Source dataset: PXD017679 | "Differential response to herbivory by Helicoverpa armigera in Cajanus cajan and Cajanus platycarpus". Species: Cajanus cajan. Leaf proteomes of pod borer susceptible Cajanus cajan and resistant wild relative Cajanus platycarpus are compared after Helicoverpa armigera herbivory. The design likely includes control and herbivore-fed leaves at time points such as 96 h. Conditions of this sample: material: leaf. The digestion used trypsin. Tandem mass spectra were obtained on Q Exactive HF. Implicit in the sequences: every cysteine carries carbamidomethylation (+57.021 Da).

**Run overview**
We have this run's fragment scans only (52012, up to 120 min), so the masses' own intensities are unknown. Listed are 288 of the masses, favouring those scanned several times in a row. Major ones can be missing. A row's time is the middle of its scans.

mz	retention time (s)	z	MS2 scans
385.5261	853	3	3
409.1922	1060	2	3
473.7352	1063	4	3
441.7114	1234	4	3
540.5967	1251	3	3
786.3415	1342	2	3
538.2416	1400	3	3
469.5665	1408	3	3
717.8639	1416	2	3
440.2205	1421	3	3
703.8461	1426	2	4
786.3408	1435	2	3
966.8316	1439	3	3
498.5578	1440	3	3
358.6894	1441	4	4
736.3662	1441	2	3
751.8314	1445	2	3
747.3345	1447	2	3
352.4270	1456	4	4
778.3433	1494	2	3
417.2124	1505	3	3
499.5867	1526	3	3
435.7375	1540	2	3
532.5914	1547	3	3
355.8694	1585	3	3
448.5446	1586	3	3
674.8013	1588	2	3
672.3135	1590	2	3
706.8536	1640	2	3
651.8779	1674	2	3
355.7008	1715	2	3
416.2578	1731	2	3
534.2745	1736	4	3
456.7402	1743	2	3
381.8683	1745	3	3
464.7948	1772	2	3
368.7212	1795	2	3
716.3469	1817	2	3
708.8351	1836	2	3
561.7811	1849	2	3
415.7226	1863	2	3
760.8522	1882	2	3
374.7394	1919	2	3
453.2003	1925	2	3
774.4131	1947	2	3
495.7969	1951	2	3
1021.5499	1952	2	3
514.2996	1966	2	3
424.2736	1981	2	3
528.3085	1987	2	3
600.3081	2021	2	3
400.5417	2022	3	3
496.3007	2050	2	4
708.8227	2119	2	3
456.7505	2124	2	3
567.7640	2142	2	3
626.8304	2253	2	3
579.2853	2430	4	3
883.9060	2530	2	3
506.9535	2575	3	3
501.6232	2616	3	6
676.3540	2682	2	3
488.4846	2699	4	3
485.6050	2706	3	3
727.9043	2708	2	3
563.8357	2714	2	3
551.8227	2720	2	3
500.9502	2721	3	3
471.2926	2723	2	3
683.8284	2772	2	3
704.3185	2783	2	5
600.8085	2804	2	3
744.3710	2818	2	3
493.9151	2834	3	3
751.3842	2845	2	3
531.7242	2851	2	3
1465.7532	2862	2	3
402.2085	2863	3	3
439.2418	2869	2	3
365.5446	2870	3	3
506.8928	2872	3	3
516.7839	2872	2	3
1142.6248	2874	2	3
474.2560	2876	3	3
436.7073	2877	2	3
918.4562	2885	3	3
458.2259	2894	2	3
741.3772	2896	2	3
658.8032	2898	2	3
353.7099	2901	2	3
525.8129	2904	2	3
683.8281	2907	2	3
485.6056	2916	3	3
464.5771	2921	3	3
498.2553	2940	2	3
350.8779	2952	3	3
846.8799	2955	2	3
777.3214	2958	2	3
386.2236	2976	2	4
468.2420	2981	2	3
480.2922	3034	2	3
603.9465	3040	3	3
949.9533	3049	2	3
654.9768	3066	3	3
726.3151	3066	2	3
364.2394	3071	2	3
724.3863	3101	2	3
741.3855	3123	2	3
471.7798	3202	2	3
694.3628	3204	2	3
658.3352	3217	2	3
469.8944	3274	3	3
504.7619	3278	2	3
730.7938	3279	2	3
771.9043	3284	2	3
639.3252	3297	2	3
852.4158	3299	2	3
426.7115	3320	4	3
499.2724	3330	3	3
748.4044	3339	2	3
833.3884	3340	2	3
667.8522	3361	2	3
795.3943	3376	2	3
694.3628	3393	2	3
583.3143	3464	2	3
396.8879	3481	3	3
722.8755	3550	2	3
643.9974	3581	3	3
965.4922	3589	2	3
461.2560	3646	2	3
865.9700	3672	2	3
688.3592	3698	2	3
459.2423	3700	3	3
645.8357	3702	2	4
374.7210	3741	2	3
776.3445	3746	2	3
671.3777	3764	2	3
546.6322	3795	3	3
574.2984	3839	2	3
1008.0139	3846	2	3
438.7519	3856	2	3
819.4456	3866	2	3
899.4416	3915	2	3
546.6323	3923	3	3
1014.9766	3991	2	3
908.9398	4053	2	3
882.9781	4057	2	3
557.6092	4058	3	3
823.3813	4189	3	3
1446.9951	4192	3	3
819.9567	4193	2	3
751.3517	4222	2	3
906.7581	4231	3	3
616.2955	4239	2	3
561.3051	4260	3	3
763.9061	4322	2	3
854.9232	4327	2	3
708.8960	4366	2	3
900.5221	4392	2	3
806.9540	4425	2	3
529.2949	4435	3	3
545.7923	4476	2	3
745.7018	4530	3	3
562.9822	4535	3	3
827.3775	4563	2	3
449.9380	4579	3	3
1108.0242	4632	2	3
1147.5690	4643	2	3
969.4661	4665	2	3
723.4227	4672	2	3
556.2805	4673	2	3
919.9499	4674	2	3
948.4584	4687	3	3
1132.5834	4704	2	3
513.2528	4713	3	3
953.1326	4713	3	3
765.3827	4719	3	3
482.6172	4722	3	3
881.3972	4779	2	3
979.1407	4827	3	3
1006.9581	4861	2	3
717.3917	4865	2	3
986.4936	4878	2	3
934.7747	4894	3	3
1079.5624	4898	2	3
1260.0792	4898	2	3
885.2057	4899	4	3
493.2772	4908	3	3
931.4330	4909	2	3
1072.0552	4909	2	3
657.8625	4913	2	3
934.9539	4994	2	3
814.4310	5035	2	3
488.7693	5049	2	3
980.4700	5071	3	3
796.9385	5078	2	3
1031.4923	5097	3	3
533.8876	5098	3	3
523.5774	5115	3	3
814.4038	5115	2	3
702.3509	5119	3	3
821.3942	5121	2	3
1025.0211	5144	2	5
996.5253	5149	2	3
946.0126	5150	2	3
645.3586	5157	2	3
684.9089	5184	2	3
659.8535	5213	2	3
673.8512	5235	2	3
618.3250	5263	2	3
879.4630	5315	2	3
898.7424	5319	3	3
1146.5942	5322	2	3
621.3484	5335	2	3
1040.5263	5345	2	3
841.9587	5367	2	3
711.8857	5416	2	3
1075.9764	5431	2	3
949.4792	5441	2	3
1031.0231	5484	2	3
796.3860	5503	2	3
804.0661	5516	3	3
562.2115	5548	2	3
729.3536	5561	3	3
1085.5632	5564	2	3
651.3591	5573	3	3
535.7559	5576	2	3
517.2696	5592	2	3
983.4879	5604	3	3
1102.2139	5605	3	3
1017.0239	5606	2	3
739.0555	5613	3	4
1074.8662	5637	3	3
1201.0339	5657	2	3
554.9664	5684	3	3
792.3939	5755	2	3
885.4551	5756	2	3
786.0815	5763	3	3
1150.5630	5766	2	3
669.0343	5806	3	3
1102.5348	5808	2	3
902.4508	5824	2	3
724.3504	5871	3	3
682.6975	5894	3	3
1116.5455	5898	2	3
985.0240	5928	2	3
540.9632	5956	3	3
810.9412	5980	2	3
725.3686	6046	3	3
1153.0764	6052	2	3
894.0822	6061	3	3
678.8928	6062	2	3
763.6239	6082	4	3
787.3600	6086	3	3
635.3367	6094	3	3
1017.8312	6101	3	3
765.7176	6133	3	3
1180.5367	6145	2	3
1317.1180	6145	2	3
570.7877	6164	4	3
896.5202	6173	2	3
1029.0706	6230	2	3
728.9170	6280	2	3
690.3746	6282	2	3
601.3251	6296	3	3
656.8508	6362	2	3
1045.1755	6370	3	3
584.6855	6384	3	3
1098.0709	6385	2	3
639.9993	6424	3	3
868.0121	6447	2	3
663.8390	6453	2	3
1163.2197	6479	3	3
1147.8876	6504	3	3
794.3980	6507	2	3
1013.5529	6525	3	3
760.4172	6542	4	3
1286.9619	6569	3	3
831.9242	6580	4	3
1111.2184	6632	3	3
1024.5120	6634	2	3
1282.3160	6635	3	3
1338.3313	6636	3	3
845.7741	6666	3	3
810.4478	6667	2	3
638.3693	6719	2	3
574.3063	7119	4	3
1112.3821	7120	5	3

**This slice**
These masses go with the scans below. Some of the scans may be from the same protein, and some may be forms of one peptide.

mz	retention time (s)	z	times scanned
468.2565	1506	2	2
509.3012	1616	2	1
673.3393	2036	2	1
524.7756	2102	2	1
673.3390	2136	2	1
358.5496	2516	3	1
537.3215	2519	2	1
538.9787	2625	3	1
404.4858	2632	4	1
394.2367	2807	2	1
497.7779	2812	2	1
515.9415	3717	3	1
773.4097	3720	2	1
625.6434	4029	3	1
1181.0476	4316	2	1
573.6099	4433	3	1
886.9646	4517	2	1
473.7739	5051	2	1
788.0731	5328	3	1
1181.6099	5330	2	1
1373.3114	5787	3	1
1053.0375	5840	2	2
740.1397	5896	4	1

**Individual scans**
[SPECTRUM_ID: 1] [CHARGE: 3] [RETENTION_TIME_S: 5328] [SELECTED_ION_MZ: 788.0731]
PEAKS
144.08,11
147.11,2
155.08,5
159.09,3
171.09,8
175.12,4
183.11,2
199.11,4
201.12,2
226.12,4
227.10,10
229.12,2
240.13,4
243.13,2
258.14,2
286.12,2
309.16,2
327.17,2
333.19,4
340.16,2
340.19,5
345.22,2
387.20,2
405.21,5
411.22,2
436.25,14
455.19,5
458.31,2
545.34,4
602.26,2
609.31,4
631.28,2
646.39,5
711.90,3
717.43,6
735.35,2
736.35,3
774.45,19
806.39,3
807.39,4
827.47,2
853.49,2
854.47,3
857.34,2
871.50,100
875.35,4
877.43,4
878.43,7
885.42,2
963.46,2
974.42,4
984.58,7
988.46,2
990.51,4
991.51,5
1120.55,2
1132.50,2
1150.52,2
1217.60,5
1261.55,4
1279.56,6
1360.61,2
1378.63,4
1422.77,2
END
Peak labels: 175.12 (y1 +R) | 345.22 (y3 +GL) | 458.31 (y4 +L) | 545.34 (y5 +S) | 646.39 (y6 +T) | 717.43 (y7 +A) | 774.45 (y8 +G) | 871.50 (y9 +P) | 436.25 (y9^2) | 984.58 (y10 +I) | 258.14 (b2 +EK) | 405.21 (b3 +F) | 1150.52 (b11) | 1279.56 (b12 +E) | 1378.63 (b13 +V) | 853.49 (y9-H2O) | 854.47 (y9-NH3) | 240.13 (b2-H2O) | 387.20 (b3-H2O) | 988.46 (b9-H2O) | 1132.50 (b11-H2O) | 1261.55 (b12-H2O) | 631.28 (b12-H2O^2) | 1360.61 (b13-H2O) | 155.08 (internal-PG) | 183.11 (internal-SL-H2O) | 201.12 (internal-SL) | 226.12 (internal-PGA) | 229.12 (internal-EV) | 327.17 (internal-PGAT) | 340.16 (internal-PGAN) | 455.19 (internal-PGAND) | 602.26 (internal-PGANDF)
Interpretation: EKFPGANDFGSEVIPGATSLGLR (prob. 99%)
Source protein: Glucose-1-phosphate adenylyltransferase (KK1_006153, A0A151U2M6)

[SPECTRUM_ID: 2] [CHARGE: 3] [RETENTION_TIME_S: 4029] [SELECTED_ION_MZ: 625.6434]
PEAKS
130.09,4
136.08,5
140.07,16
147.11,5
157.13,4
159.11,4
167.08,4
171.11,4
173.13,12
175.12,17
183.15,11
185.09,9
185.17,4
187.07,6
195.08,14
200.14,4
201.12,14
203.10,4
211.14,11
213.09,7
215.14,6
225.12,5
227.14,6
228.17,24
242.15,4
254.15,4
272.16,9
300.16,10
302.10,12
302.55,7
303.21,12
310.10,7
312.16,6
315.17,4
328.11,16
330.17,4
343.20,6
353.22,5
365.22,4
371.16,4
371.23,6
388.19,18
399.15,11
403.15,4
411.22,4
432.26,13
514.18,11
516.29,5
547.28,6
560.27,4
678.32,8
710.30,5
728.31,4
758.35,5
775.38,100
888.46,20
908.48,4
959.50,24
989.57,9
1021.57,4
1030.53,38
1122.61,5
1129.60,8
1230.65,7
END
Peak labels: 175.12 (y1 +R) | 303.21 (y2 +K) | 432.26 (y3 +E) | 547.28 (y4 +D) | 678.32 (y5 +M) | 775.38 (y6 +P) | 388.19 (y6^2) | 888.46 (y7 +L) | 959.50 (y8 +A) | 1030.53 (y9 +A) | 1129.60 (y10 +V) | 1230.65 (y11 +T) | 758.35 (y6-NH3) | 213.09 (b2-H2O) | 328.11 (b3-H2O) | 399.15 (b4-H2O) | 514.18 (b5-H2O) | 728.31 (b7-H2O) | 203.10 (a2) | 171.11 (internal-VA) | 173.13 (internal-TV-CO) | 183.15 (internal-LP-CO) | 187.07 (internal-DA) | 201.12 (internal-TV) | 211.14 (internal-LP) | 215.14 (internal-IT) | 242.15 (internal-VAA) | 254.15 (internal-TVA-H2O) | 272.16 (internal-TVA) | 300.16 (internal-ADI) | 302.10 (internal-DAD) | 312.16 (internal-DIT-H2O) | 330.17 (internal-DIT) | 343.20 (internal-TVAA) | 353.22 (internal-AALP) | 403.15 (internal-TDAD)
Interpretation: ETDADITVAALPMDEKR (prob. 99%)
Source protein: Glucose-1-phosphate adenylyltransferase (KK1_006153, A0A151U2M6)

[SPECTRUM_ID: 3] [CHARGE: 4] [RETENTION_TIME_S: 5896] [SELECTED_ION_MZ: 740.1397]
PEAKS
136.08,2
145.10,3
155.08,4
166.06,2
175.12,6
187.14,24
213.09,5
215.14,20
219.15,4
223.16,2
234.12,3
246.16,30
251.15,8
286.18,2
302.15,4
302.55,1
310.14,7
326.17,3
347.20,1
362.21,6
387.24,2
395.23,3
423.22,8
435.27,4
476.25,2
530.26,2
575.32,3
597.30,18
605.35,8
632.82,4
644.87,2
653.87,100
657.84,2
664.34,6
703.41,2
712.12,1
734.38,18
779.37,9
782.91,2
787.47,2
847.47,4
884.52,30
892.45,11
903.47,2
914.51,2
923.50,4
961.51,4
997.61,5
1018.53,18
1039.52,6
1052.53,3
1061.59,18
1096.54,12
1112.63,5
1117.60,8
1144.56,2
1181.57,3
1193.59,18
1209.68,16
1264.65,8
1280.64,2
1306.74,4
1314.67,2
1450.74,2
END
Peak labels: 175.12 (y1 +R) | 347.20 (y3 +AT) | 476.25 (y4 +E) | 575.32 (y5 +V) | 703.41 (y6 +K) | 923.50 (y8 +GY) | 1052.53 (y9 +E) | 1181.57 (y10 +E) | 1280.64 (y11 +V) | 1450.74 (y13 +GL) | 251.15 (b2 +LH) | 782.91 (b14^2) | 1061.59 (y19-H2O^2) | 223.16 (a2) | 136.08 (immonium Y)
Interpretation: LHYSDSDRIPPIIGLVEEGYKVEATR (prob. 90%)
Source protein: Ectonucleotide pyrophosphatase/phosphodiesterase family member 1 (KK1_015805, A0A151T030)
Likely co-fragmented peptide: TAPPDLPSLLLDAR/2 at m/z 739.92, with 246.16 (y2) | 787.47 (y7) | 884.52 (y8) | 997.61 (y9) | 1112.63 (y10) | 1209.68 (y11) | 1306.74 (y12)

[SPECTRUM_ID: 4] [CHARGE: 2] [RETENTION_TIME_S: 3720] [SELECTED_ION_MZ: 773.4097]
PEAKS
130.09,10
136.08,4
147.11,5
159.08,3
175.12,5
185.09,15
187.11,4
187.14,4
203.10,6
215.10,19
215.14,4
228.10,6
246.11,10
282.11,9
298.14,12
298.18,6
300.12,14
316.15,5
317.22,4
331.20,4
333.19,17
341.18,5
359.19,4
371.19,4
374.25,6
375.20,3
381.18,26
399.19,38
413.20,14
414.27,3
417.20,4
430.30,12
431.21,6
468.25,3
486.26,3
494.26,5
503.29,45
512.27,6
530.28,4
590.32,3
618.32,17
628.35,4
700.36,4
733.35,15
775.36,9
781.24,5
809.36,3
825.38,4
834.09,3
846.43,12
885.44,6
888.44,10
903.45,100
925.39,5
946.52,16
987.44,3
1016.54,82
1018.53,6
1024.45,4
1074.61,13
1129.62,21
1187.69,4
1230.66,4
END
Peak labels: 147.11 (y1 +K) | 374.25 (y3 +RA) | 503.29 (y4 +E) | 618.32 (y5 +D) | 733.35 (y6 +D) | 846.43 (y7 +L) | 903.45 (y8 +G) | 1016.54 (y9 +L) | 1129.62 (y10 +I) | 1230.66 (y11 +T) | 215.10 (b2 +VD) | 316.15 (b3 +T) | 417.20 (b4 +T) | 530.28 (b5 +I) | 700.36 (b13^2) | 130.09 (y1-NH3) | 486.26 (y4-NH3) | 885.44 (y8-H2O) | 298.14 (b3-H2O) | 399.19 (b4-H2O) | 512.27 (b5-H2O) | 187.11 (a2) | 185.09 (internal-TT-H2O) | 187.14 (internal-TI-CO) | 203.10 (internal-TT) | 215.14 (internal-TI) | 431.21 (internal-DTTI)
Interpretation: VDTTILGLDDERAK (prob. 99%)
Source protein: Glucose-1-phosphate adenylyltransferase (KK1_006153, A0A151U2M6)

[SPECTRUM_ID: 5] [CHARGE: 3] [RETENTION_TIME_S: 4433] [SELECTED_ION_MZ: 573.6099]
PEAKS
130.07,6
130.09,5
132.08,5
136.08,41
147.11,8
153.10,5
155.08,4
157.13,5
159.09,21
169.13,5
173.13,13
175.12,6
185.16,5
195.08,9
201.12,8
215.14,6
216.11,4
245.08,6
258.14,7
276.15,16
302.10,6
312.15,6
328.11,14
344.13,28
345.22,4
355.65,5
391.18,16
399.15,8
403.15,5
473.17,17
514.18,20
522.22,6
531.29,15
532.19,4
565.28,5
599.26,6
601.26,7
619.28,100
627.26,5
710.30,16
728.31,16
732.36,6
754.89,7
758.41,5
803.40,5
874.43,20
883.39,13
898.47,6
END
Relative to scan 2, this peptide measures about 156.10 Da lighter. Shifted by that mass: scan 2's y2 to 147.11 (y1 here), y3 to 276.15 (y2 here), y4 to 391.18 (y3 here), y5 to 522.22 (y4 here), y6 to 619.28 (y5 here).
Peak labels: 147.11 (y1 +K) | 276.15 (y2 +E) | 391.18 (y3 +D) | 522.22 (y4 +M) | 619.28 (y5 +P) | 732.36 (y6 +L) | 803.40 (y7 +A) | 874.43 (y8 +A) | 532.19 (b5) | 130.09 (y1-NH3) | 258.14 (y2-H2O) | 601.26 (y5-H2O) | 328.11 (b3-H2O) | 399.15 (b4-H2O) | 514.18 (b5-H2O) | 627.26 (b6-H2O) | 728.31 (b7-H2O) | 173.13 (internal-TV-CO) | 201.12 (internal-TV) | 215.14 (internal-IT) | 245.08 (internal-DE) | 302.10 (internal-DAD) | 344.13 (internal-PMD) | 403.15 (internal-TDAD) | 473.17 (internal-PMDE)
Interpretation: ETDADITVAALPMDEK (prob. 99%)
Source protein: Glucose-1-phosphate adenylyltransferase (KK1_006153, A0A151U2M6)

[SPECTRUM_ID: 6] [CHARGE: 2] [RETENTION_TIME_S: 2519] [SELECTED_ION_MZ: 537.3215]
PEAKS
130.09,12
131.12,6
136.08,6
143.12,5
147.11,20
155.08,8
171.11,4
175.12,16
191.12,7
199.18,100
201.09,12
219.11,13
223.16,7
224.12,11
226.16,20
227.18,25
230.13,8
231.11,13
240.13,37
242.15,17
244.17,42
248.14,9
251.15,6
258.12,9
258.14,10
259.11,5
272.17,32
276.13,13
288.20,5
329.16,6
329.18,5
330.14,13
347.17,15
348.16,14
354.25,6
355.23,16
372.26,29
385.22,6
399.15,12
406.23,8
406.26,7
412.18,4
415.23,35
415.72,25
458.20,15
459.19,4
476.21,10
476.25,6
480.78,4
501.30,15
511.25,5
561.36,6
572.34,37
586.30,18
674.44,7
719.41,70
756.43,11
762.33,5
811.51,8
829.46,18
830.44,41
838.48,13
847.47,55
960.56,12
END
Peak labels: 147.11 (y1 +K) | 244.17 (y2 +P) | 372.26 (y3 +K) | 501.30 (y4 +E) | 572.34 (y5 +A) | 719.41 (y6 +F) | 847.47 (y7 +Q) | 960.56 (y8 +I) | 480.78 (y8^2) | 227.18 (b2 +II) | 355.23 (b3 +Q) | 130.09 (y1-NH3) | 226.16 (y2-H2O) | 354.25 (y3-H2O) | 242.15 (y4-H2O^2) | 829.46 (y7-H2O) | 830.44 (y7-NH3) | 415.23 (y7-H2O^2) | 415.72 (y7-NH3^2) | 199.18 (a2) | 191.12 (internal-FA-CO) | 201.09 (internal-AE) | 219.11 (internal-FA) | 240.13 (internal-EK-H2O) | 248.14 (internal-QF-CO) | 258.14 (internal-EK) | 276.13 (internal-QF) | 329.18 (internal-AEK) | 330.14 (internal-FAE-H2O) | 347.17 (internal-QFA) | 348.16 (internal-FAE) | 476.21 (internal-QFAE) | 476.25 (internal-FAEK)
Interpretation: IIQFAEKPK (prob. 99%)
Source protein: Glucose-1-phosphate adenylyltransferase (KK1_006153, A0A151U2M6)

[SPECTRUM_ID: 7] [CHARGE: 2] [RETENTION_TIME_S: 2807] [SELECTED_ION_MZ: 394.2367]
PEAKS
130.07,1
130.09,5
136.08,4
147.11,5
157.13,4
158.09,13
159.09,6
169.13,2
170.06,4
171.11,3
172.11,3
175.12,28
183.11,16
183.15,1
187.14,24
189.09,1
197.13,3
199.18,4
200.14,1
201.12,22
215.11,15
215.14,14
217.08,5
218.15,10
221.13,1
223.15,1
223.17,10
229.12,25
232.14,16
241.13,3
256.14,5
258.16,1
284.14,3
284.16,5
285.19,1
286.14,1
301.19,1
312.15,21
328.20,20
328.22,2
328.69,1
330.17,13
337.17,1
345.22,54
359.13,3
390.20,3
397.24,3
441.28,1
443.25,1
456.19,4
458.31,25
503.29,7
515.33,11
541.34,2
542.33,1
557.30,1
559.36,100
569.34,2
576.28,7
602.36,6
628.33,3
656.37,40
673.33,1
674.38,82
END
Peak labels: 175.12 (y1 +R) | 232.14 (y2 +G) | 345.22 (y3 +I) | 458.31 (y4 +I) | 559.36 (y5 +T) | 674.38 (y6 +D) | 229.12 (b2 +ID) | 330.17 (b3 +T) | 443.25 (b4 +I) | 158.09 (y1-NH3) | 215.11 (y2-NH3) | 328.20 (y3-NH3) | 441.28 (y4-NH3) | 541.34 (y5-H2O) | 542.33 (y5-NH3) | 656.37 (y6-H2O) | 328.69 (y6-H2O^2) | 312.15 (b3-H2O) | 201.12 (a2) | 171.11 (internal-IG) | 187.14 (internal-TI-CO) | 189.09 (internal-DT-CO) | 197.13 (internal-TI-H2O) | 215.14 (internal-TI) | 217.08 (internal-DT) | 328.22 (internal-TII)
Interpretation: IDTIIGR (prob. 99%)
Source protein: Ectonucleotide pyrophosphatase/phosphodiesterase family member 1 (KK1_015805, A0A151T030)

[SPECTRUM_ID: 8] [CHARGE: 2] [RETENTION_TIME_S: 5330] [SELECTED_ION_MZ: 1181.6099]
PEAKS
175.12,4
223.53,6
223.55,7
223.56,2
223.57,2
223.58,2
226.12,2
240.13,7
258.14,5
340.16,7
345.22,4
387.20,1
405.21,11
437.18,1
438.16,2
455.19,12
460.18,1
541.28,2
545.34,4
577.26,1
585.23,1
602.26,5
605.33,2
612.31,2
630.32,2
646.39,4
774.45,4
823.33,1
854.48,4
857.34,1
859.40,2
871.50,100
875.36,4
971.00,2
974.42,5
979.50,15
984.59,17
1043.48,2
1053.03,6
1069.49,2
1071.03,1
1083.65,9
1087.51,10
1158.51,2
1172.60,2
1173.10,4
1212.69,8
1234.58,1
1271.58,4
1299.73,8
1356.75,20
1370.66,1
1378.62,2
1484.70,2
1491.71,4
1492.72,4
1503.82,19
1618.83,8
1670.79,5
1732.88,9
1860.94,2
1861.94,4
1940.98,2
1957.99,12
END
Same neutral mass as scan 1, at another charge and at about the same time. Recurring here: that scan's b13, y1, y3, y5, y6, y8, y9 and y10.
Peak labels: 175.12 (y1 +R) | 345.22 (y3 +GL) | 545.34 (y5 +SL) | 646.39 (y6 +T) | 774.45 (y8 +GA) | 871.50 (y9 +P) | 984.59 (y10 +I) | 1083.65 (y11 +V) | 1212.69 (y12 +E) | 1299.73 (y13 +S) | 1356.75 (y14 +G) | 1503.82 (y15 +F) | 1618.83 (y16 +D) | 1732.88 (y17 +N) | 1860.94 (y19 +GA) | 1957.99 (y20 +P) | 979.50 (y20^2) | 1053.03 (y21^2 +F) | 258.14 (b2 +EK) | 405.21 (b3 +F) | 630.32 (b6 +PGA) | 859.40 (b8 +ND) | 1378.62 (b13) | 1491.71 (b14 +I) | 854.48 (y9-NH3) | 1940.98 (y20-NH3) | 971.00 (y20-NH3^2) | 240.13 (b2-H2O) | 387.20 (b3-H2O) | 541.28 (b5-H2O) | 612.31 (b6-H2O) | 1172.60 (p-H2O^2) | 1173.10 (p-NH3^2) | 226.12 (internal-PGA) | 340.16 (internal-PGAN) | 455.19 (internal-PGAND) | 602.26 (internal-PGANDF) | 1492.72 (b14 iso1) | 1861.94 (y19 iso1)
Interpretation: EKFPGANDFGSEVIPGATSLGLR (prob. 99%)
Source protein: Glucose-1-phosphate adenylyltransferase (KK1_006153, A0A151U2M6)
Likely co-fragmented peptide: EGVDYESVNVLDEEYNYGLR/2 at m/z 1182.04, with 1043.48 (y8) | 1158.51 (y9) | 1271.58 (y10) | 1370.66 (y11) | 1484.70 (y12) | 1670.79 (y14)

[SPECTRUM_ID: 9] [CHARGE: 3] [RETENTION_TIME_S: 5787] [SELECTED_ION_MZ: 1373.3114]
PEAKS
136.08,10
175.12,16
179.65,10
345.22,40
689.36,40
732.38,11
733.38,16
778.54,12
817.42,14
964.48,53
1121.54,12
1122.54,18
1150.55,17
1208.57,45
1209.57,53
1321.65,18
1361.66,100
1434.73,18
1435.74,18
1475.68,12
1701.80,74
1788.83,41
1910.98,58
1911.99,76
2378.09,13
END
Peak labels: 175.12 (y1 +R) | 345.22 (y3 +AV) | 689.36 (y7) | 817.42 (y8 +Q) | 964.48 (y9 +F) | 1150.55 (y10 +W) | 1361.66 (y12 +PN) | 1475.68 (y13 +N) | 1701.80 (y15 +PE) | 1788.83 (y16 +S) | 1208.57 (b23^2) | 136.08 (immonium Y)
Interpretation: AYASNMGGYKNEGFVEVLAAQQSPENPNWFQGTADAVR as its M+1 isotope (prob. 90%)
Source protein: Glucose-1-phosphate adenylyltransferase (KK1_006153, A0A151U2M6)

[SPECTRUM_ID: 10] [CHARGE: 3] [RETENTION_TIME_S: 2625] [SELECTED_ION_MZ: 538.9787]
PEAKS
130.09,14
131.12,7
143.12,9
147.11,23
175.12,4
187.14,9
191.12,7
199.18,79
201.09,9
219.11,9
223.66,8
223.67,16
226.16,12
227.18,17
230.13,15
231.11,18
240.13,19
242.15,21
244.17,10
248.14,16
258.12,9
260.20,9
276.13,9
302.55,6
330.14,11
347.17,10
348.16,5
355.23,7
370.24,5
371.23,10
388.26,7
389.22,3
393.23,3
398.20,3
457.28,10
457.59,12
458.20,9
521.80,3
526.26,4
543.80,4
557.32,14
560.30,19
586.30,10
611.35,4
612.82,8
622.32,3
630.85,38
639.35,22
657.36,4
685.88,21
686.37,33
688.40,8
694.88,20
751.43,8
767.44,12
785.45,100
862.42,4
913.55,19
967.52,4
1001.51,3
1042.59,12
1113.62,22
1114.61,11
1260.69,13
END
Relative to scan 6, this peptide measures about 541.29 Da heavier. Shared peaks include scan 6's b2, b3 and y1. Moved by the same mass: scan 6's y2 to 785.45 (y7 here), y3 to 913.55 (y8 here), y4 to 1042.59 (y9 here), y5 to 1113.62 (y10 here), y6 to 1260.69 (y11 here).
Peak labels: 147.11 (y1 +K) | 260.20 (y2 +L) | 388.26 (y3 +Q) | 560.30 (y5 +GD) | 688.40 (y6 +K) | 785.45 (y7 +P) | 393.23 (y7^2) | 913.55 (y8 +K) | 457.28 (y8^2) | 1042.59 (y9 +E) | 521.80 (y9^2) | 1113.62 (y10 +A) | 557.32 (y10^2) | 1260.69 (y11 +F) | 630.85 (y11^2) | 694.88 (y12^2 +Q) | 751.43 (y13^2 +I) | 227.18 (b2 +II) | 355.23 (b3 +Q) | 130.09 (y1-NH3) | 370.24 (y3-H2O) | 371.23 (y3-NH3) | 767.44 (y7-H2O) | 685.88 (y12-H2O^2) | 686.37 (y12-NH3^2) | 199.18 (a2) | 191.12 (internal-FA-CO) | 201.09 (internal-AE) | 219.11 (internal-FA) | 226.16 (internal-KP) | 242.15 (internal-IQ) | 248.14 (internal-QF-CO) | 276.13 (internal-QF) | 330.14 (internal-FAE-H2O) | 347.17 (internal-QFA) | 348.16 (internal-FAE) | 389.22 (internal-IQF) | 398.20 (internal-PKGD) | 526.26 (internal-PKGDQ) | 639.35 (internal-PKGDQL)
Interpretation: IIQFAEKPKGDQLK (prob. 99%)
Source protein: Glucose-1-phosphate adenylyltransferase (KK1_006153, A0A151U2M6)

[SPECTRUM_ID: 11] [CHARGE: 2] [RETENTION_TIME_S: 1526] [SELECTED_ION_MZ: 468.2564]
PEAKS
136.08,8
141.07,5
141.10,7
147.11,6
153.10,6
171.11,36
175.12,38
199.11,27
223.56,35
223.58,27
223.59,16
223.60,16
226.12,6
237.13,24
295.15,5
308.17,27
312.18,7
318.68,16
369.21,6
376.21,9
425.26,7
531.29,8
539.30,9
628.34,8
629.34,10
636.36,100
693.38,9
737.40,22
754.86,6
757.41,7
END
Peak labels: 175.12 (y1 +R) | 312.18 (y2 +H) | 425.26 (y3 +I) | 539.30 (y4 +N) | 636.36 (y5 +P) | 318.68 (y5^2) | 737.40 (y6 +T) | 369.21 (y6^2) | 199.11 (b2 +TP) | 295.15 (y2-NH3) | 171.11 (a2)
Interpretation: TPTPNIHR (prob. 99%)
Source protein: Ectonucleotide pyrophosphatase/phosphodiesterase family member 1 (KK1_015805, A0A151T030)

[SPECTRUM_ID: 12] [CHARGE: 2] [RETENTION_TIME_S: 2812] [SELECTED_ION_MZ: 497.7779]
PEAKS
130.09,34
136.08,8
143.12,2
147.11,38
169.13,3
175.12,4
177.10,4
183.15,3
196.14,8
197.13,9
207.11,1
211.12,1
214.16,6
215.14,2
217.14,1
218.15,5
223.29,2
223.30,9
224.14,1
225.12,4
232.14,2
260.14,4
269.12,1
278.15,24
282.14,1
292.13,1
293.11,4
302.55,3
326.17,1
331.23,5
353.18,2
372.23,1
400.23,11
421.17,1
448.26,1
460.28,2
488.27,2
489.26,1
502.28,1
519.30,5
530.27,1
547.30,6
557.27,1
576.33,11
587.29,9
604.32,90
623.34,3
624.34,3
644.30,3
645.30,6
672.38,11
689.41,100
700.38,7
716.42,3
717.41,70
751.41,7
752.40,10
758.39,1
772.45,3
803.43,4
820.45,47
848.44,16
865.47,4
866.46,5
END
Peak labels: 147.11 (y1 +K) | 278.15 (y2 +M) | 448.26 (y4 +GL) | 400.23 (b4) | 547.30 (b5 +F) | 604.32 (b6 +G) | 717.41 (b7 +L) | 848.44 (b8 +M) | 130.09 (y1-NH3) | 260.14 (y2-H2O) | 211.12 (b2-NH3) | 530.27 (b5-NH3) | 587.29 (b6-NH3) | 700.38 (b7-NH3) | 372.23 (a4) | 519.30 (a5) | 576.33 (a6) | 689.41 (a7) | 820.45 (a8) | 489.26 (p-NH3^2)
Interpretation: RATAFGLMK (prob. 99%)
Source protein: Glucose-1-phosphate adenylyltransferase (KK1_006153, A0A151U2M6)

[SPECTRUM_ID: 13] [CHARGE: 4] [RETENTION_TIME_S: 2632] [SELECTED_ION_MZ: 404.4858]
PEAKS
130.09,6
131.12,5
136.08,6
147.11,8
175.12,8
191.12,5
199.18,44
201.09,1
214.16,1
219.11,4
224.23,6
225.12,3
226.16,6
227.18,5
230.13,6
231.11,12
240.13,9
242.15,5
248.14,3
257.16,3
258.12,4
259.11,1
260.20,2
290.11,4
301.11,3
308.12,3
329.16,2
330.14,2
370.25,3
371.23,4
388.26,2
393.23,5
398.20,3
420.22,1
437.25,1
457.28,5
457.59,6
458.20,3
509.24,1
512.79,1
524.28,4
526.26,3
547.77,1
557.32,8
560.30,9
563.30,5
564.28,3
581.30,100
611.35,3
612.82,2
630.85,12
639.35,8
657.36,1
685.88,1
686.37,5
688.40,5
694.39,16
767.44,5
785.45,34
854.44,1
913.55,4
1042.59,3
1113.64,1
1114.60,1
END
The same neutral mass as scan 10, in a different charge state and at about the same time. The peaks in common include that scan's y7, y7^2, y8, y8^2, y9, y10, y10^2 and y11^2.
Peak labels: 147.11 (y1 +K) | 260.20 (y2 +L) | 388.26 (y3 +Q) | 560.30 (y5 +GD) | 688.40 (y6 +K) | 785.45 (y7 +P) | 393.23 (y7^2) | 913.55 (y8 +K) | 457.28 (y8^2) | 1042.59 (y9 +E) | 1113.64 (y10 +A) | 557.32 (y10^2) | 630.85 (y11^2 +F) | 227.18 (b2 +II) | 130.09 (y1-NH3) | 370.25 (y3-H2O) | 371.23 (y3-NH3) | 767.44 (y7-H2O) | 512.79 (y9-H2O^2) | 685.88 (y12-H2O^2) | 686.37 (y12-NH3^2) | 199.18 (a2) | 301.11 (internal-GDQ) | 398.20 (internal-PKGD) | 526.26 (internal-PKGDQ) | 639.35 (internal-PKGDQL)
Interpretation: IIQFAEKPKGDQLK (prob. 99%)
Source protein: Glucose-1-phosphate adenylyltransferase (KK1_006153, A0A151U2M6)

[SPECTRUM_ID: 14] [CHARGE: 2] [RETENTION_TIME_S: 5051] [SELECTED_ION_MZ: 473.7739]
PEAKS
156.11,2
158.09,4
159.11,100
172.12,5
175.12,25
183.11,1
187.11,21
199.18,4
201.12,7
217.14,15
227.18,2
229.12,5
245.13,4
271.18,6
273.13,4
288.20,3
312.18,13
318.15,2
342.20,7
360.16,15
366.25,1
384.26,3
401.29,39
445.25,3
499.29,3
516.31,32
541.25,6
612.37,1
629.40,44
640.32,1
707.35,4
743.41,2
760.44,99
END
Peak labels: 175.12 (y1 +R) | 288.20 (y2 +L) | 401.29 (y3 +L) | 516.31 (y4 +D) | 629.40 (y5 +L) | 760.44 (y6 +M) | 187.11 (b2 +SV) | 318.15 (b3 +M) | 158.09 (y1-NH3) | 271.18 (y2-NH3) | 384.26 (y3-NH3) | 499.29 (y4-NH3) | 612.37 (y5-NH3) | 743.41 (y6-NH3) | 159.11 (a2) | 199.18 (internal-LL-CO) | 201.12 (internal-LD-CO) | 217.14 (internal-ML-CO) | 227.18 (internal-LL) | 229.12 (internal-LD) | 245.13 (internal-ML) | 342.20 (internal-LDL) | 360.16 (internal-MLD)
Interpretation: SVMLDLLR (prob. 99%)
Source protein: Glucose-1-phosphate adenylyltransferase (KK1_006153, A0A151U2M6)

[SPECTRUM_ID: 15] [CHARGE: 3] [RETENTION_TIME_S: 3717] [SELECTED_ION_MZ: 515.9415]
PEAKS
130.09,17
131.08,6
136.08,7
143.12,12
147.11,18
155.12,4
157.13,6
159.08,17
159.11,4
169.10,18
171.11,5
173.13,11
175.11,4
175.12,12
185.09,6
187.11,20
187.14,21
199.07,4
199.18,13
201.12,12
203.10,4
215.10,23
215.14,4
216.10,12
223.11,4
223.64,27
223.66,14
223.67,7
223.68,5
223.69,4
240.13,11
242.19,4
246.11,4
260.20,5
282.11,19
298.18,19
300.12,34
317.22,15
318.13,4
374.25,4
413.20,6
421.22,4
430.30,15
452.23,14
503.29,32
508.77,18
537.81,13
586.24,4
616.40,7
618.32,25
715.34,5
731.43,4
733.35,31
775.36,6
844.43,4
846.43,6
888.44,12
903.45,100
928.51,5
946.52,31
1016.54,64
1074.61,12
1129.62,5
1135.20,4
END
Same neutral mass as scan 4, in a different charge state and at about the same time. Recurring here: scan 4's y3, y4, y5, y6, y7, y8, y9 and y10.
Peak labels: 147.11 (y1 +K) | 374.25 (y3 +RA) | 503.29 (y4 +E) | 618.32 (y5 +D) | 733.35 (y6 +D) | 846.43 (y7 +L) | 903.45 (y8 +G) | 452.23 (y8^2) | 1016.54 (y9 +L) | 508.77 (y9^2) | 1129.62 (y10 +I) | 215.10 (b2 +VD) | 928.51 (b9) | 130.09 (y1-NH3) | 201.12 (y2-NH3) | 715.34 (y6-H2O) | 187.11 (a2) | 143.12 (internal-LG-CO) | 171.11 (internal-LG) | 175.11 (internal-TT-CO) | 185.09 (internal-TT-H2O) | 187.14 (internal-TI-CO) | 203.10 (internal-TT) | 215.14 (internal-TI) | 300.12 (internal-DTT-H2O) | 318.13 (internal-DTT)
Interpretation: VDTTILGLDDERAK (prob. 99%)
Source protein: Glucose-1-phosphate adenylyltransferase (KK1_006153, A0A151U2M6)

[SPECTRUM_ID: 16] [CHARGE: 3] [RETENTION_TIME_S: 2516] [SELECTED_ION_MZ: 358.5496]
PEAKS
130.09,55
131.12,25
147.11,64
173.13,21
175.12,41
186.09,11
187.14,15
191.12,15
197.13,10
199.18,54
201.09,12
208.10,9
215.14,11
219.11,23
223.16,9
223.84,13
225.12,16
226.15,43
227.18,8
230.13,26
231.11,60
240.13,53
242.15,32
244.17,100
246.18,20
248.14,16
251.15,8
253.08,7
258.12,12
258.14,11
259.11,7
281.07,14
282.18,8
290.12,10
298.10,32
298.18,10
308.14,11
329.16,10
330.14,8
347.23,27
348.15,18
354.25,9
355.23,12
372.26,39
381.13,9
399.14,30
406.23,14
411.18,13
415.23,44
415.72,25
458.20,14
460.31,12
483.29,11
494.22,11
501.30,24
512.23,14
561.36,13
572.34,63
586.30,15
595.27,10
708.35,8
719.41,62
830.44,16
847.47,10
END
The same neutral mass as scan 6, at another charge and at about the same time. Shared peaks include scan 6's b3, y1, y2, y3, y4, y5, y6 and y7.
Peak labels: 147.11 (y1 +K) | 244.17 (y2 +P) | 372.26 (y3 +K) | 501.30 (y4 +E) | 572.34 (y5 +A) | 719.41 (y6 +F) | 847.47 (y7 +Q) | 227.18 (b2 +II) | 355.23 (b3 +Q) | 130.09 (y1-NH3) | 226.15 (y2-H2O) | 354.25 (y3-H2O) | 483.29 (y4-H2O) | 242.15 (y4-H2O^2) | 830.44 (y7-NH3) | 415.23 (y7-H2O^2) | 415.72 (y7-NH3^2) | 199.18 (a2) | 191.12 (internal-FA-CO) | 201.09 (internal-AE) | 219.11 (internal-FA) | 240.13 (internal-EK-H2O) | 258.14 (internal-EK) | 330.14 (internal-FAE-H2O) | 348.15 (internal-FAE)
Interpretation: IIQFAEKPK (prob. 99%)
Source protein: Glucose-1-phosphate adenylyltransferase (KK1_006153, A0A151U2M6)

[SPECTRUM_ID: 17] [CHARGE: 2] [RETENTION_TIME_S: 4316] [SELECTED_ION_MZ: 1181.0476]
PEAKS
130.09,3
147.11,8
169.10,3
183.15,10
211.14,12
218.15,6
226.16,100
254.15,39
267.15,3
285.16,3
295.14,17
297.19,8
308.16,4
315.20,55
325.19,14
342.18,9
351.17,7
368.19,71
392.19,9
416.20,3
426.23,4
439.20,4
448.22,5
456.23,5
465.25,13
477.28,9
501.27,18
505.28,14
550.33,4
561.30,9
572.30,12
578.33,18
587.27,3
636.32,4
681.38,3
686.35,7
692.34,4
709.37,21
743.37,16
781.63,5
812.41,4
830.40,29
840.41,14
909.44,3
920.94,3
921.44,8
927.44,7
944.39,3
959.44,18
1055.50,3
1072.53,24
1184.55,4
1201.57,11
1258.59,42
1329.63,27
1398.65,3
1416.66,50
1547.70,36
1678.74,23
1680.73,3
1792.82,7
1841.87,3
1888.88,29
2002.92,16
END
Peak labels: -
Interpretation: not identified

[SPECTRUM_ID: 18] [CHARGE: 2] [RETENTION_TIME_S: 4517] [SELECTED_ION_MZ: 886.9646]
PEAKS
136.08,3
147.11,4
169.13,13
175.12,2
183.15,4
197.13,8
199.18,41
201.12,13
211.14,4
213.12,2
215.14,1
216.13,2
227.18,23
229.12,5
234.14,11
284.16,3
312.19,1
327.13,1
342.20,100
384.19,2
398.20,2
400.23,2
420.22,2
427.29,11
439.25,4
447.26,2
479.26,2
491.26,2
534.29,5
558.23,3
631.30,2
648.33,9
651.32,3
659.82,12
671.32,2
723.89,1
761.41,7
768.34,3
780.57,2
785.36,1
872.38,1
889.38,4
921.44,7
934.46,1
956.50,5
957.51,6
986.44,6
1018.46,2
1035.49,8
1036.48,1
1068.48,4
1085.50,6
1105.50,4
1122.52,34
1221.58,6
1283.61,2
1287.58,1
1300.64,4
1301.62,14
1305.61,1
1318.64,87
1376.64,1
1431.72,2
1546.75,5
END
Peak labels: 147.11 (y1 +K) | 234.14 (y2 +S) | 447.26 (y4 +NV) | 534.29 (y5 +S) | 648.33 (y6 +N) | 761.41 (y7 +L) | 921.44 (y8 +C) | 1035.49 (y9 +N) | 1122.52 (y10 +S) | 1221.58 (y11 +V) | 1318.64 (y12 +P) | 659.82 (y12^2) | 1431.72 (y13 +I) | 1546.75 (y14 +D) | 227.18 (b2 +LI) | 342.20 (b3 +D) | 216.13 (y2-H2O) | 631.30 (y6-NH3) | 1018.46 (y9-NH3) | 1105.50 (y10-NH3) | 1300.64 (y12-H2O) | 1301.62 (y12-NH3) | 651.32 (y12-NH3^2) | 199.18 (a2) | 169.13 (internal-PV-CO) | 183.15 (internal-IP-CO) | 197.13 (internal-PV) | 201.12 (internal-ID-CO) | 211.14 (internal-IP) | 229.12 (internal-ID) | 284.16 (internal-PVS) | 398.20 (internal-PVSN) | 439.25 (internal-IDIP) | 558.23 (internal-PVSNC) | 671.32 (internal-PVSNCL)
Interpretation: LIDIPVSNCLNSNVSK (prob. 99%)
Source protein: Glucose-1-phosphate adenylyltransferase (KK1_006153, A0A151U2M6)
Likely co-fragmented peptide: VGAGLAENQNLSEAWSK/2 at m/z 887.44, with 420.22 (y3) | 491.26 (y4) | 934.46 (y8) | 1305.61 (y11) | 1376.64 (y12)

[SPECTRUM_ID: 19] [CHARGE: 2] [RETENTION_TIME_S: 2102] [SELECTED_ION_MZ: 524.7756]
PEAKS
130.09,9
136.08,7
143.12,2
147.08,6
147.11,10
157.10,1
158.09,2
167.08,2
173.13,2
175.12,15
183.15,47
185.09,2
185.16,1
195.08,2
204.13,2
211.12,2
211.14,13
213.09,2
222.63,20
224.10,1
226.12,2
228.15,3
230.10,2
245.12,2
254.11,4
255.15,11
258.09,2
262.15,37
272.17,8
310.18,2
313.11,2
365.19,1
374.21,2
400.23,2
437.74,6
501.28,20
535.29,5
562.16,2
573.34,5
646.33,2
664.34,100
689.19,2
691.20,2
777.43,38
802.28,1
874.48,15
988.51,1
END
Peak labels: 175.12 (y1 +R) | 272.17 (y2 +P) | 400.23 (y3 +Q) | 501.28 (y4 +T) | 664.34 (y5 +Y) | 777.43 (y6 +I) | 874.48 (y7 +P) | 437.74 (y7^2) | 158.09 (y1-NH3) | 255.15 (y2-NH3) | 646.33 (y5-H2O) | 254.11 (b3-H2O) | 147.08 (a2) | 157.10 (internal-SP-CO) | 167.08 (internal-SP-H2O) | 183.15 (internal-PI-CO) | 185.09 (internal-SP) | 211.14 (internal-PI) | 226.12 (internal-QP) | 374.21 (internal-PIY) | 136.08 (immonium Y)
Interpretation: SSPIYTQPR (prob. 99%)
Source protein: Glucose-1-phosphate adenylyltransferase (KK1_006153, A0A151U2M6)

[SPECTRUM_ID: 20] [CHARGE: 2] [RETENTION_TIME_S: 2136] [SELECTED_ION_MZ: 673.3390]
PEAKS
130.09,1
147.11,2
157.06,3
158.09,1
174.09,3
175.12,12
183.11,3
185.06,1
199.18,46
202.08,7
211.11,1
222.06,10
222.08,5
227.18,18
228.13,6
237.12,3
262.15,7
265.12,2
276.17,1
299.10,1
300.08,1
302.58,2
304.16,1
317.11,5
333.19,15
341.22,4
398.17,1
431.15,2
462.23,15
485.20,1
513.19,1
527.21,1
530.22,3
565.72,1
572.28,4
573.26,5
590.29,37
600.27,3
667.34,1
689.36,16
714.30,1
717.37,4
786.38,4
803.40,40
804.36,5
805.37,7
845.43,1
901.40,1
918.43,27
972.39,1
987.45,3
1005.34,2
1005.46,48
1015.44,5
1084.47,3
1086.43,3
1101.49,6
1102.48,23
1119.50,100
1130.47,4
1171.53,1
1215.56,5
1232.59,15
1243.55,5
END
Peak labels: 175.12 (y1 +R) | 262.15 (y2 +S) | 333.19 (y3 +A) | 462.23 (y4 +E) | 590.29 (y5 +Q) | 689.36 (y6 +V) | 803.40 (y7 +N) | 918.43 (y8 +D) | 1005.46 (y9 +S) | 1119.50 (y10 +N) | 1232.59 (y11 +L) | 227.18 (b2 +IL) | 341.22 (b3 +N) | 158.09 (y1-NH3) | 572.28 (y5-H2O) | 573.26 (y5-NH3) | 786.38 (y7-NH3) | 901.40 (y8-NH3) | 987.45 (y9-H2O) | 1101.49 (y10-H2O) | 1102.48 (y10-NH3) | 1215.56 (y11-NH3) | 199.18 (a2) | 174.09 (internal-NS-CO) | 202.08 (internal-NS) | 228.13 (internal-LN) | 299.10 (internal-NSD-H2O) | 317.11 (internal-NSD) | 431.15 (internal-NSDN)
Interpretation: ILNSDNVQEASR (prob. 99%)
Source protein: Glucose-1-phosphate adenylyltransferase (KK1_006153, A0A151U2M6)

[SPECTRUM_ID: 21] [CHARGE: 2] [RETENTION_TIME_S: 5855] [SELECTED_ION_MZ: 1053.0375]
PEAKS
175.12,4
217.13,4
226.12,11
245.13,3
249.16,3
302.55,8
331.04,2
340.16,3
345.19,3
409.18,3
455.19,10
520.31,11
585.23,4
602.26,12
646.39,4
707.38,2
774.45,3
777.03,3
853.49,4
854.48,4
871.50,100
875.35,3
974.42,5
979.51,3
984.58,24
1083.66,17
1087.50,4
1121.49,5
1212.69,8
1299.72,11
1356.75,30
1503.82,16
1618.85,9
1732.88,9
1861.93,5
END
Compared with scan 1, this peptide measures about 257.14 Da lighter. The peaks in common include scan 1's y1, y6, y8, y9 and y10. Shifted by that mass: that scan's b13 to 1121.49 (b11 here).
Peak labels: 175.12 (y1 +R) | 646.39 (y6) | 774.45 (y8 +GA) | 871.50 (y9 +P) | 984.58 (y10 +I) | 1083.66 (y11 +V) | 1212.69 (y12 +E) | 1299.72 (y13 +S) | 1356.75 (y14 +G) | 1503.82 (y15 +F) | 1618.85 (y16 +D) | 1732.88 (y17 +N) | 979.51 (y20^2 +PGA) | 245.13 (b2 +FP) | 602.26 (b6) | 1121.49 (b11) | 853.49 (y9-H2O) | 854.48 (y9-NH3) | 585.23 (b6-NH3) | 217.13 (a2) | 226.12 (internal-PGA) | 340.16 (internal-PGAN) | 455.19 (internal-PGAND)
Interpretation: FPGANDFGSEVIPGATSLGLR (prob. 99%)
Source protein: Glucose-1-phosphate adenylyltransferase (KK1_006153, A0A151U2M6)

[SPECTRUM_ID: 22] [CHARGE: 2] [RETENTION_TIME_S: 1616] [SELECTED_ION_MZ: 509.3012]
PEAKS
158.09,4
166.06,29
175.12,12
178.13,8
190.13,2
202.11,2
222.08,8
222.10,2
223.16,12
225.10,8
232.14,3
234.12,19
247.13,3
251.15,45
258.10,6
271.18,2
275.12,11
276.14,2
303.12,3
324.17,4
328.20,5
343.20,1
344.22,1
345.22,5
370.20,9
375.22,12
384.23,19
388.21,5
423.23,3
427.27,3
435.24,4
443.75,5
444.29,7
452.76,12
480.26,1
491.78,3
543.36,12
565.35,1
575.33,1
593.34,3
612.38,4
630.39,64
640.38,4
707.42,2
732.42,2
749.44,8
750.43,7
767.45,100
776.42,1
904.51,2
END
Peak labels: 175.12 (y1 +R) | 345.22 (y3 +GL) | 444.29 (y4 +V) | 543.36 (y5 +V) | 630.39 (y6 +S) | 767.45 (y7 +H) | 384.23 (y7^2) | 904.51 (y8 +H) | 452.76 (y8^2) | 251.15 (b2 +IH) | 388.21 (b3 +H) | 158.09 (y1-NH3) | 271.18 (y2-NH3) | 328.20 (y3-NH3) | 427.27 (y4-NH3) | 612.38 (y6-H2O) | 749.44 (y7-H2O) | 750.43 (y7-NH3) | 375.22 (y7-H2O^2) | 443.75 (y8-H2O^2) | 370.20 (b3-H2O) | 223.16 (a2) | 225.10 (internal-HS) | 247.13 (internal-HH-CO) | 275.12 (internal-HH) | 324.17 (internal-HSV) | 343.20 (internal-SVVG) | 423.23 (internal-HSVV)
Interpretation: IHHSVVGLR (prob. 99%)
Source protein: Glucose-1-phosphate adenylyltransferase (KK1_006153, A0A151U2M6)

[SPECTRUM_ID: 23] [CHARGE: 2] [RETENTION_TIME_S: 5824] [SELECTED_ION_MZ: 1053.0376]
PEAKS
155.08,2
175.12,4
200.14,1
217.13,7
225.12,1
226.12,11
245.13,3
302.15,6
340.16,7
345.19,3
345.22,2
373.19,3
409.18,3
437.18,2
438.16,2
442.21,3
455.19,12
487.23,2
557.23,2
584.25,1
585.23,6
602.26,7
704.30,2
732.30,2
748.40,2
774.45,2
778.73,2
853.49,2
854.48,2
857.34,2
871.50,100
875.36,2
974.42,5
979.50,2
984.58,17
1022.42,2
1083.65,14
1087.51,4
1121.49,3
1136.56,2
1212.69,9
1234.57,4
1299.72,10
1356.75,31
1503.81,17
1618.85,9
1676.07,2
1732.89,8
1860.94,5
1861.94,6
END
The same precursor as scan 21. The peaks in common include scan 21's y11, y12, y13, y14, y15, y16, y17 and y20^2.
Peak labels: 175.12 (y1 +R) | 345.22 (y3 +GL) | 774.45 (y8) | 871.50 (y9 +P) | 984.58 (y10 +I) | 1083.65 (y11 +V) | 1212.69 (y12 +E) | 1299.72 (y13 +S) | 1356.75 (y14 +G) | 1503.81 (y15 +F) | 1618.85 (y16 +D) | 1732.89 (y17 +N) | 1860.94 (y19 +GA) | 979.50 (y20^2 +P) | 245.13 (b2 +FP) | 302.15 (b3 +G) | 373.19 (b4 +A) | 487.23 (b5 +N) | 602.26 (b6 +D) | 1022.42 (b10) | 1121.49 (b11 +V) | 1234.57 (b12 +I) | 853.49 (y9-H2O) | 854.48 (y9-NH3) | 584.25 (b6-H2O) | 585.23 (b6-NH3) | 732.30 (b7-NH3) | 217.13 (a2) | 345.19 (a4) | 155.08 (internal-PG) | 226.12 (internal-PGA) | 340.16 (internal-PGAN) | 455.19 (internal-PGAND) | 1861.94 (y19 iso1)
Interpretation: FPGANDFGSEVIPGATSLGLR (prob. 99%)
Source protein: Glucose-1-phosphate adenylyltransferase (KK1_006153, A0A151U2M6)

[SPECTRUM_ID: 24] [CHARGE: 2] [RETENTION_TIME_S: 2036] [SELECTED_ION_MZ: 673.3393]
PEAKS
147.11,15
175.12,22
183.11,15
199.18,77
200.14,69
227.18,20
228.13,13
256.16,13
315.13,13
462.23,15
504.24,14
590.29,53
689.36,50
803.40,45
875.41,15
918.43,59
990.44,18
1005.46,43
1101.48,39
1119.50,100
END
The same precursor as scan 20, but 2 min earlier. Recurring here: that scan's y1, y4, y5, y6, y7, y8, y9 and y10.
Peak labels: 175.12 (y1 +R) | 462.23 (y4 +EAS) | 590.29 (y5 +Q) | 689.36 (y6 +V) | 803.40 (y7 +N) | 918.43 (y8 +D) | 1005.46 (y9 +S) | 1119.50 (y10 +N) | 227.18 (b2 +IL) | 199.18 (a2) | 200.14 (internal-LN-CO) | 228.13 (internal-LN)
Interpretation: ILNSDNVQEASR (prob. 99%)
Source protein: Glucose-1-phosphate adenylyltransferase (KK1_006153, A0A151U2M6)

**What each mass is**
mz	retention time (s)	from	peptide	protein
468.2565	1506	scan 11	TPTPNIHR	Ectonucleotide pyrophosphatase/phosphodiesterase family member 1 (A0A151T030)
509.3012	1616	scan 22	IHHSVVGLR	Glucose-1-phosphate adenylyltransferase (A0A151U2M6)
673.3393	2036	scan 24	ILNSDNVQEASR	Glucose-1-phosphate adenylyltransferase (A0A151U2M6)
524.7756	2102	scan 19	SSPIYTQPR	Glucose-1-phosphate adenylyltransferase (A0A151U2M6)
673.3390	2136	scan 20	ILNSDNVQEASR	Glucose-1-phosphate adenylyltransferase (A0A151U2M6)
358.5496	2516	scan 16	IIQFAEKPK	Glucose-1-phosphate adenylyltransferase (A0A151U2M6)
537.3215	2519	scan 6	IIQFAEKPK	Glucose-1-phosphate adenylyltransferase (A0A151U2M6)
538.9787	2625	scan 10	IIQFAEKPKGDQLK	Glucose-1-phosphate adenylyltransferase (A0A151U2M6)
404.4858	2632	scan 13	IIQFAEKPKGDQLK	Glucose-1-phosphate adenylyltransferase (A0A151U2M6)
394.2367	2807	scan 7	IDTIIGR	Ectonucleotide pyrophosphatase/phosphodiesterase family member 1 (A0A151T030)
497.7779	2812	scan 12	RATAFGLMK	Glucose-1-phosphate adenylyltransferase (A0A151U2M6)
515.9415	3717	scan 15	VDTTILGLDDERAK	Glucose-1-phosphate adenylyltransferase (A0A151U2M6)
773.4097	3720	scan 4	VDTTILGLDDERAK	Glucose-1-phosphate adenylyltransferase (A0A151U2M6)
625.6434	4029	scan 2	ETDADITVAALPMDEKR	Glucose-1-phosphate adenylyltransferase (A0A151U2M6)
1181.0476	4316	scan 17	unassigned	-
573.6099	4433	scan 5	ETDADITVAALPMDEK	Glucose-1-phosphate adenylyltransferase (A0A151U2M6)
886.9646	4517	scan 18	LIDIPVSNCLNSNVSK	Glucose-1-phosphate adenylyltransferase (A0A151U2M6)
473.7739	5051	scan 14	SVMLDLLR	Glucose-1-phosphate adenylyltransferase (A0A151U2M6)
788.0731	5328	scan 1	EKFPGANDFGSEVIPGATSLGLR	Glucose-1-phosphate adenylyltransferase (A0A151U2M6)
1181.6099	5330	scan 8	EKFPGANDFGSEVIPGATSLGLR	Glucose-1-phosphate adenylyltransferase (A0A151U2M6)
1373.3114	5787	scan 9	AYASNMGGYKNEGFVEVLAAQQSPENPNWFQGTADAVR as its M+1 isotope	Glucose-1-phosphate adenylyltransferase (A0A151U2M6)
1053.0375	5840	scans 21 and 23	FPGANDFGSEVIPGATSLGLR	Glucose-1-phosphate adenylyltransferase (A0A151U2M6)
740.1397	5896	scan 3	LHYSDSDRIPPIIGLVEEGYKVEATR	Ectonucleotide pyrophosphatase/phosphodiesterase family member 1 (A0A151T030)

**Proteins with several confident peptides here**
- Scans 1, 2, 4, 5, 6, 8, 9, 10, 12, 13, 14, 15, 16, 18, 19, 20, 21, 22, 23 and 24: 14 peptides of Glucose-1-phosphate adenylyltransferase (KK1_006153, A0A151U2M6). These scans cover residues 118-133, 152-189, 225-249, 256-269, 273-286, 302-332, 372-380, 408-416 and 478-489 of its 515 residues.
- Scans 3, 7 and 11: 3 peptides of Ectonucleotide pyrophosphatase/phosphodiesterase family member 1 (KK1_015805, A0A151T030). These scans cover residues 67-74, 179-185 and 227-252 of its 326 residues.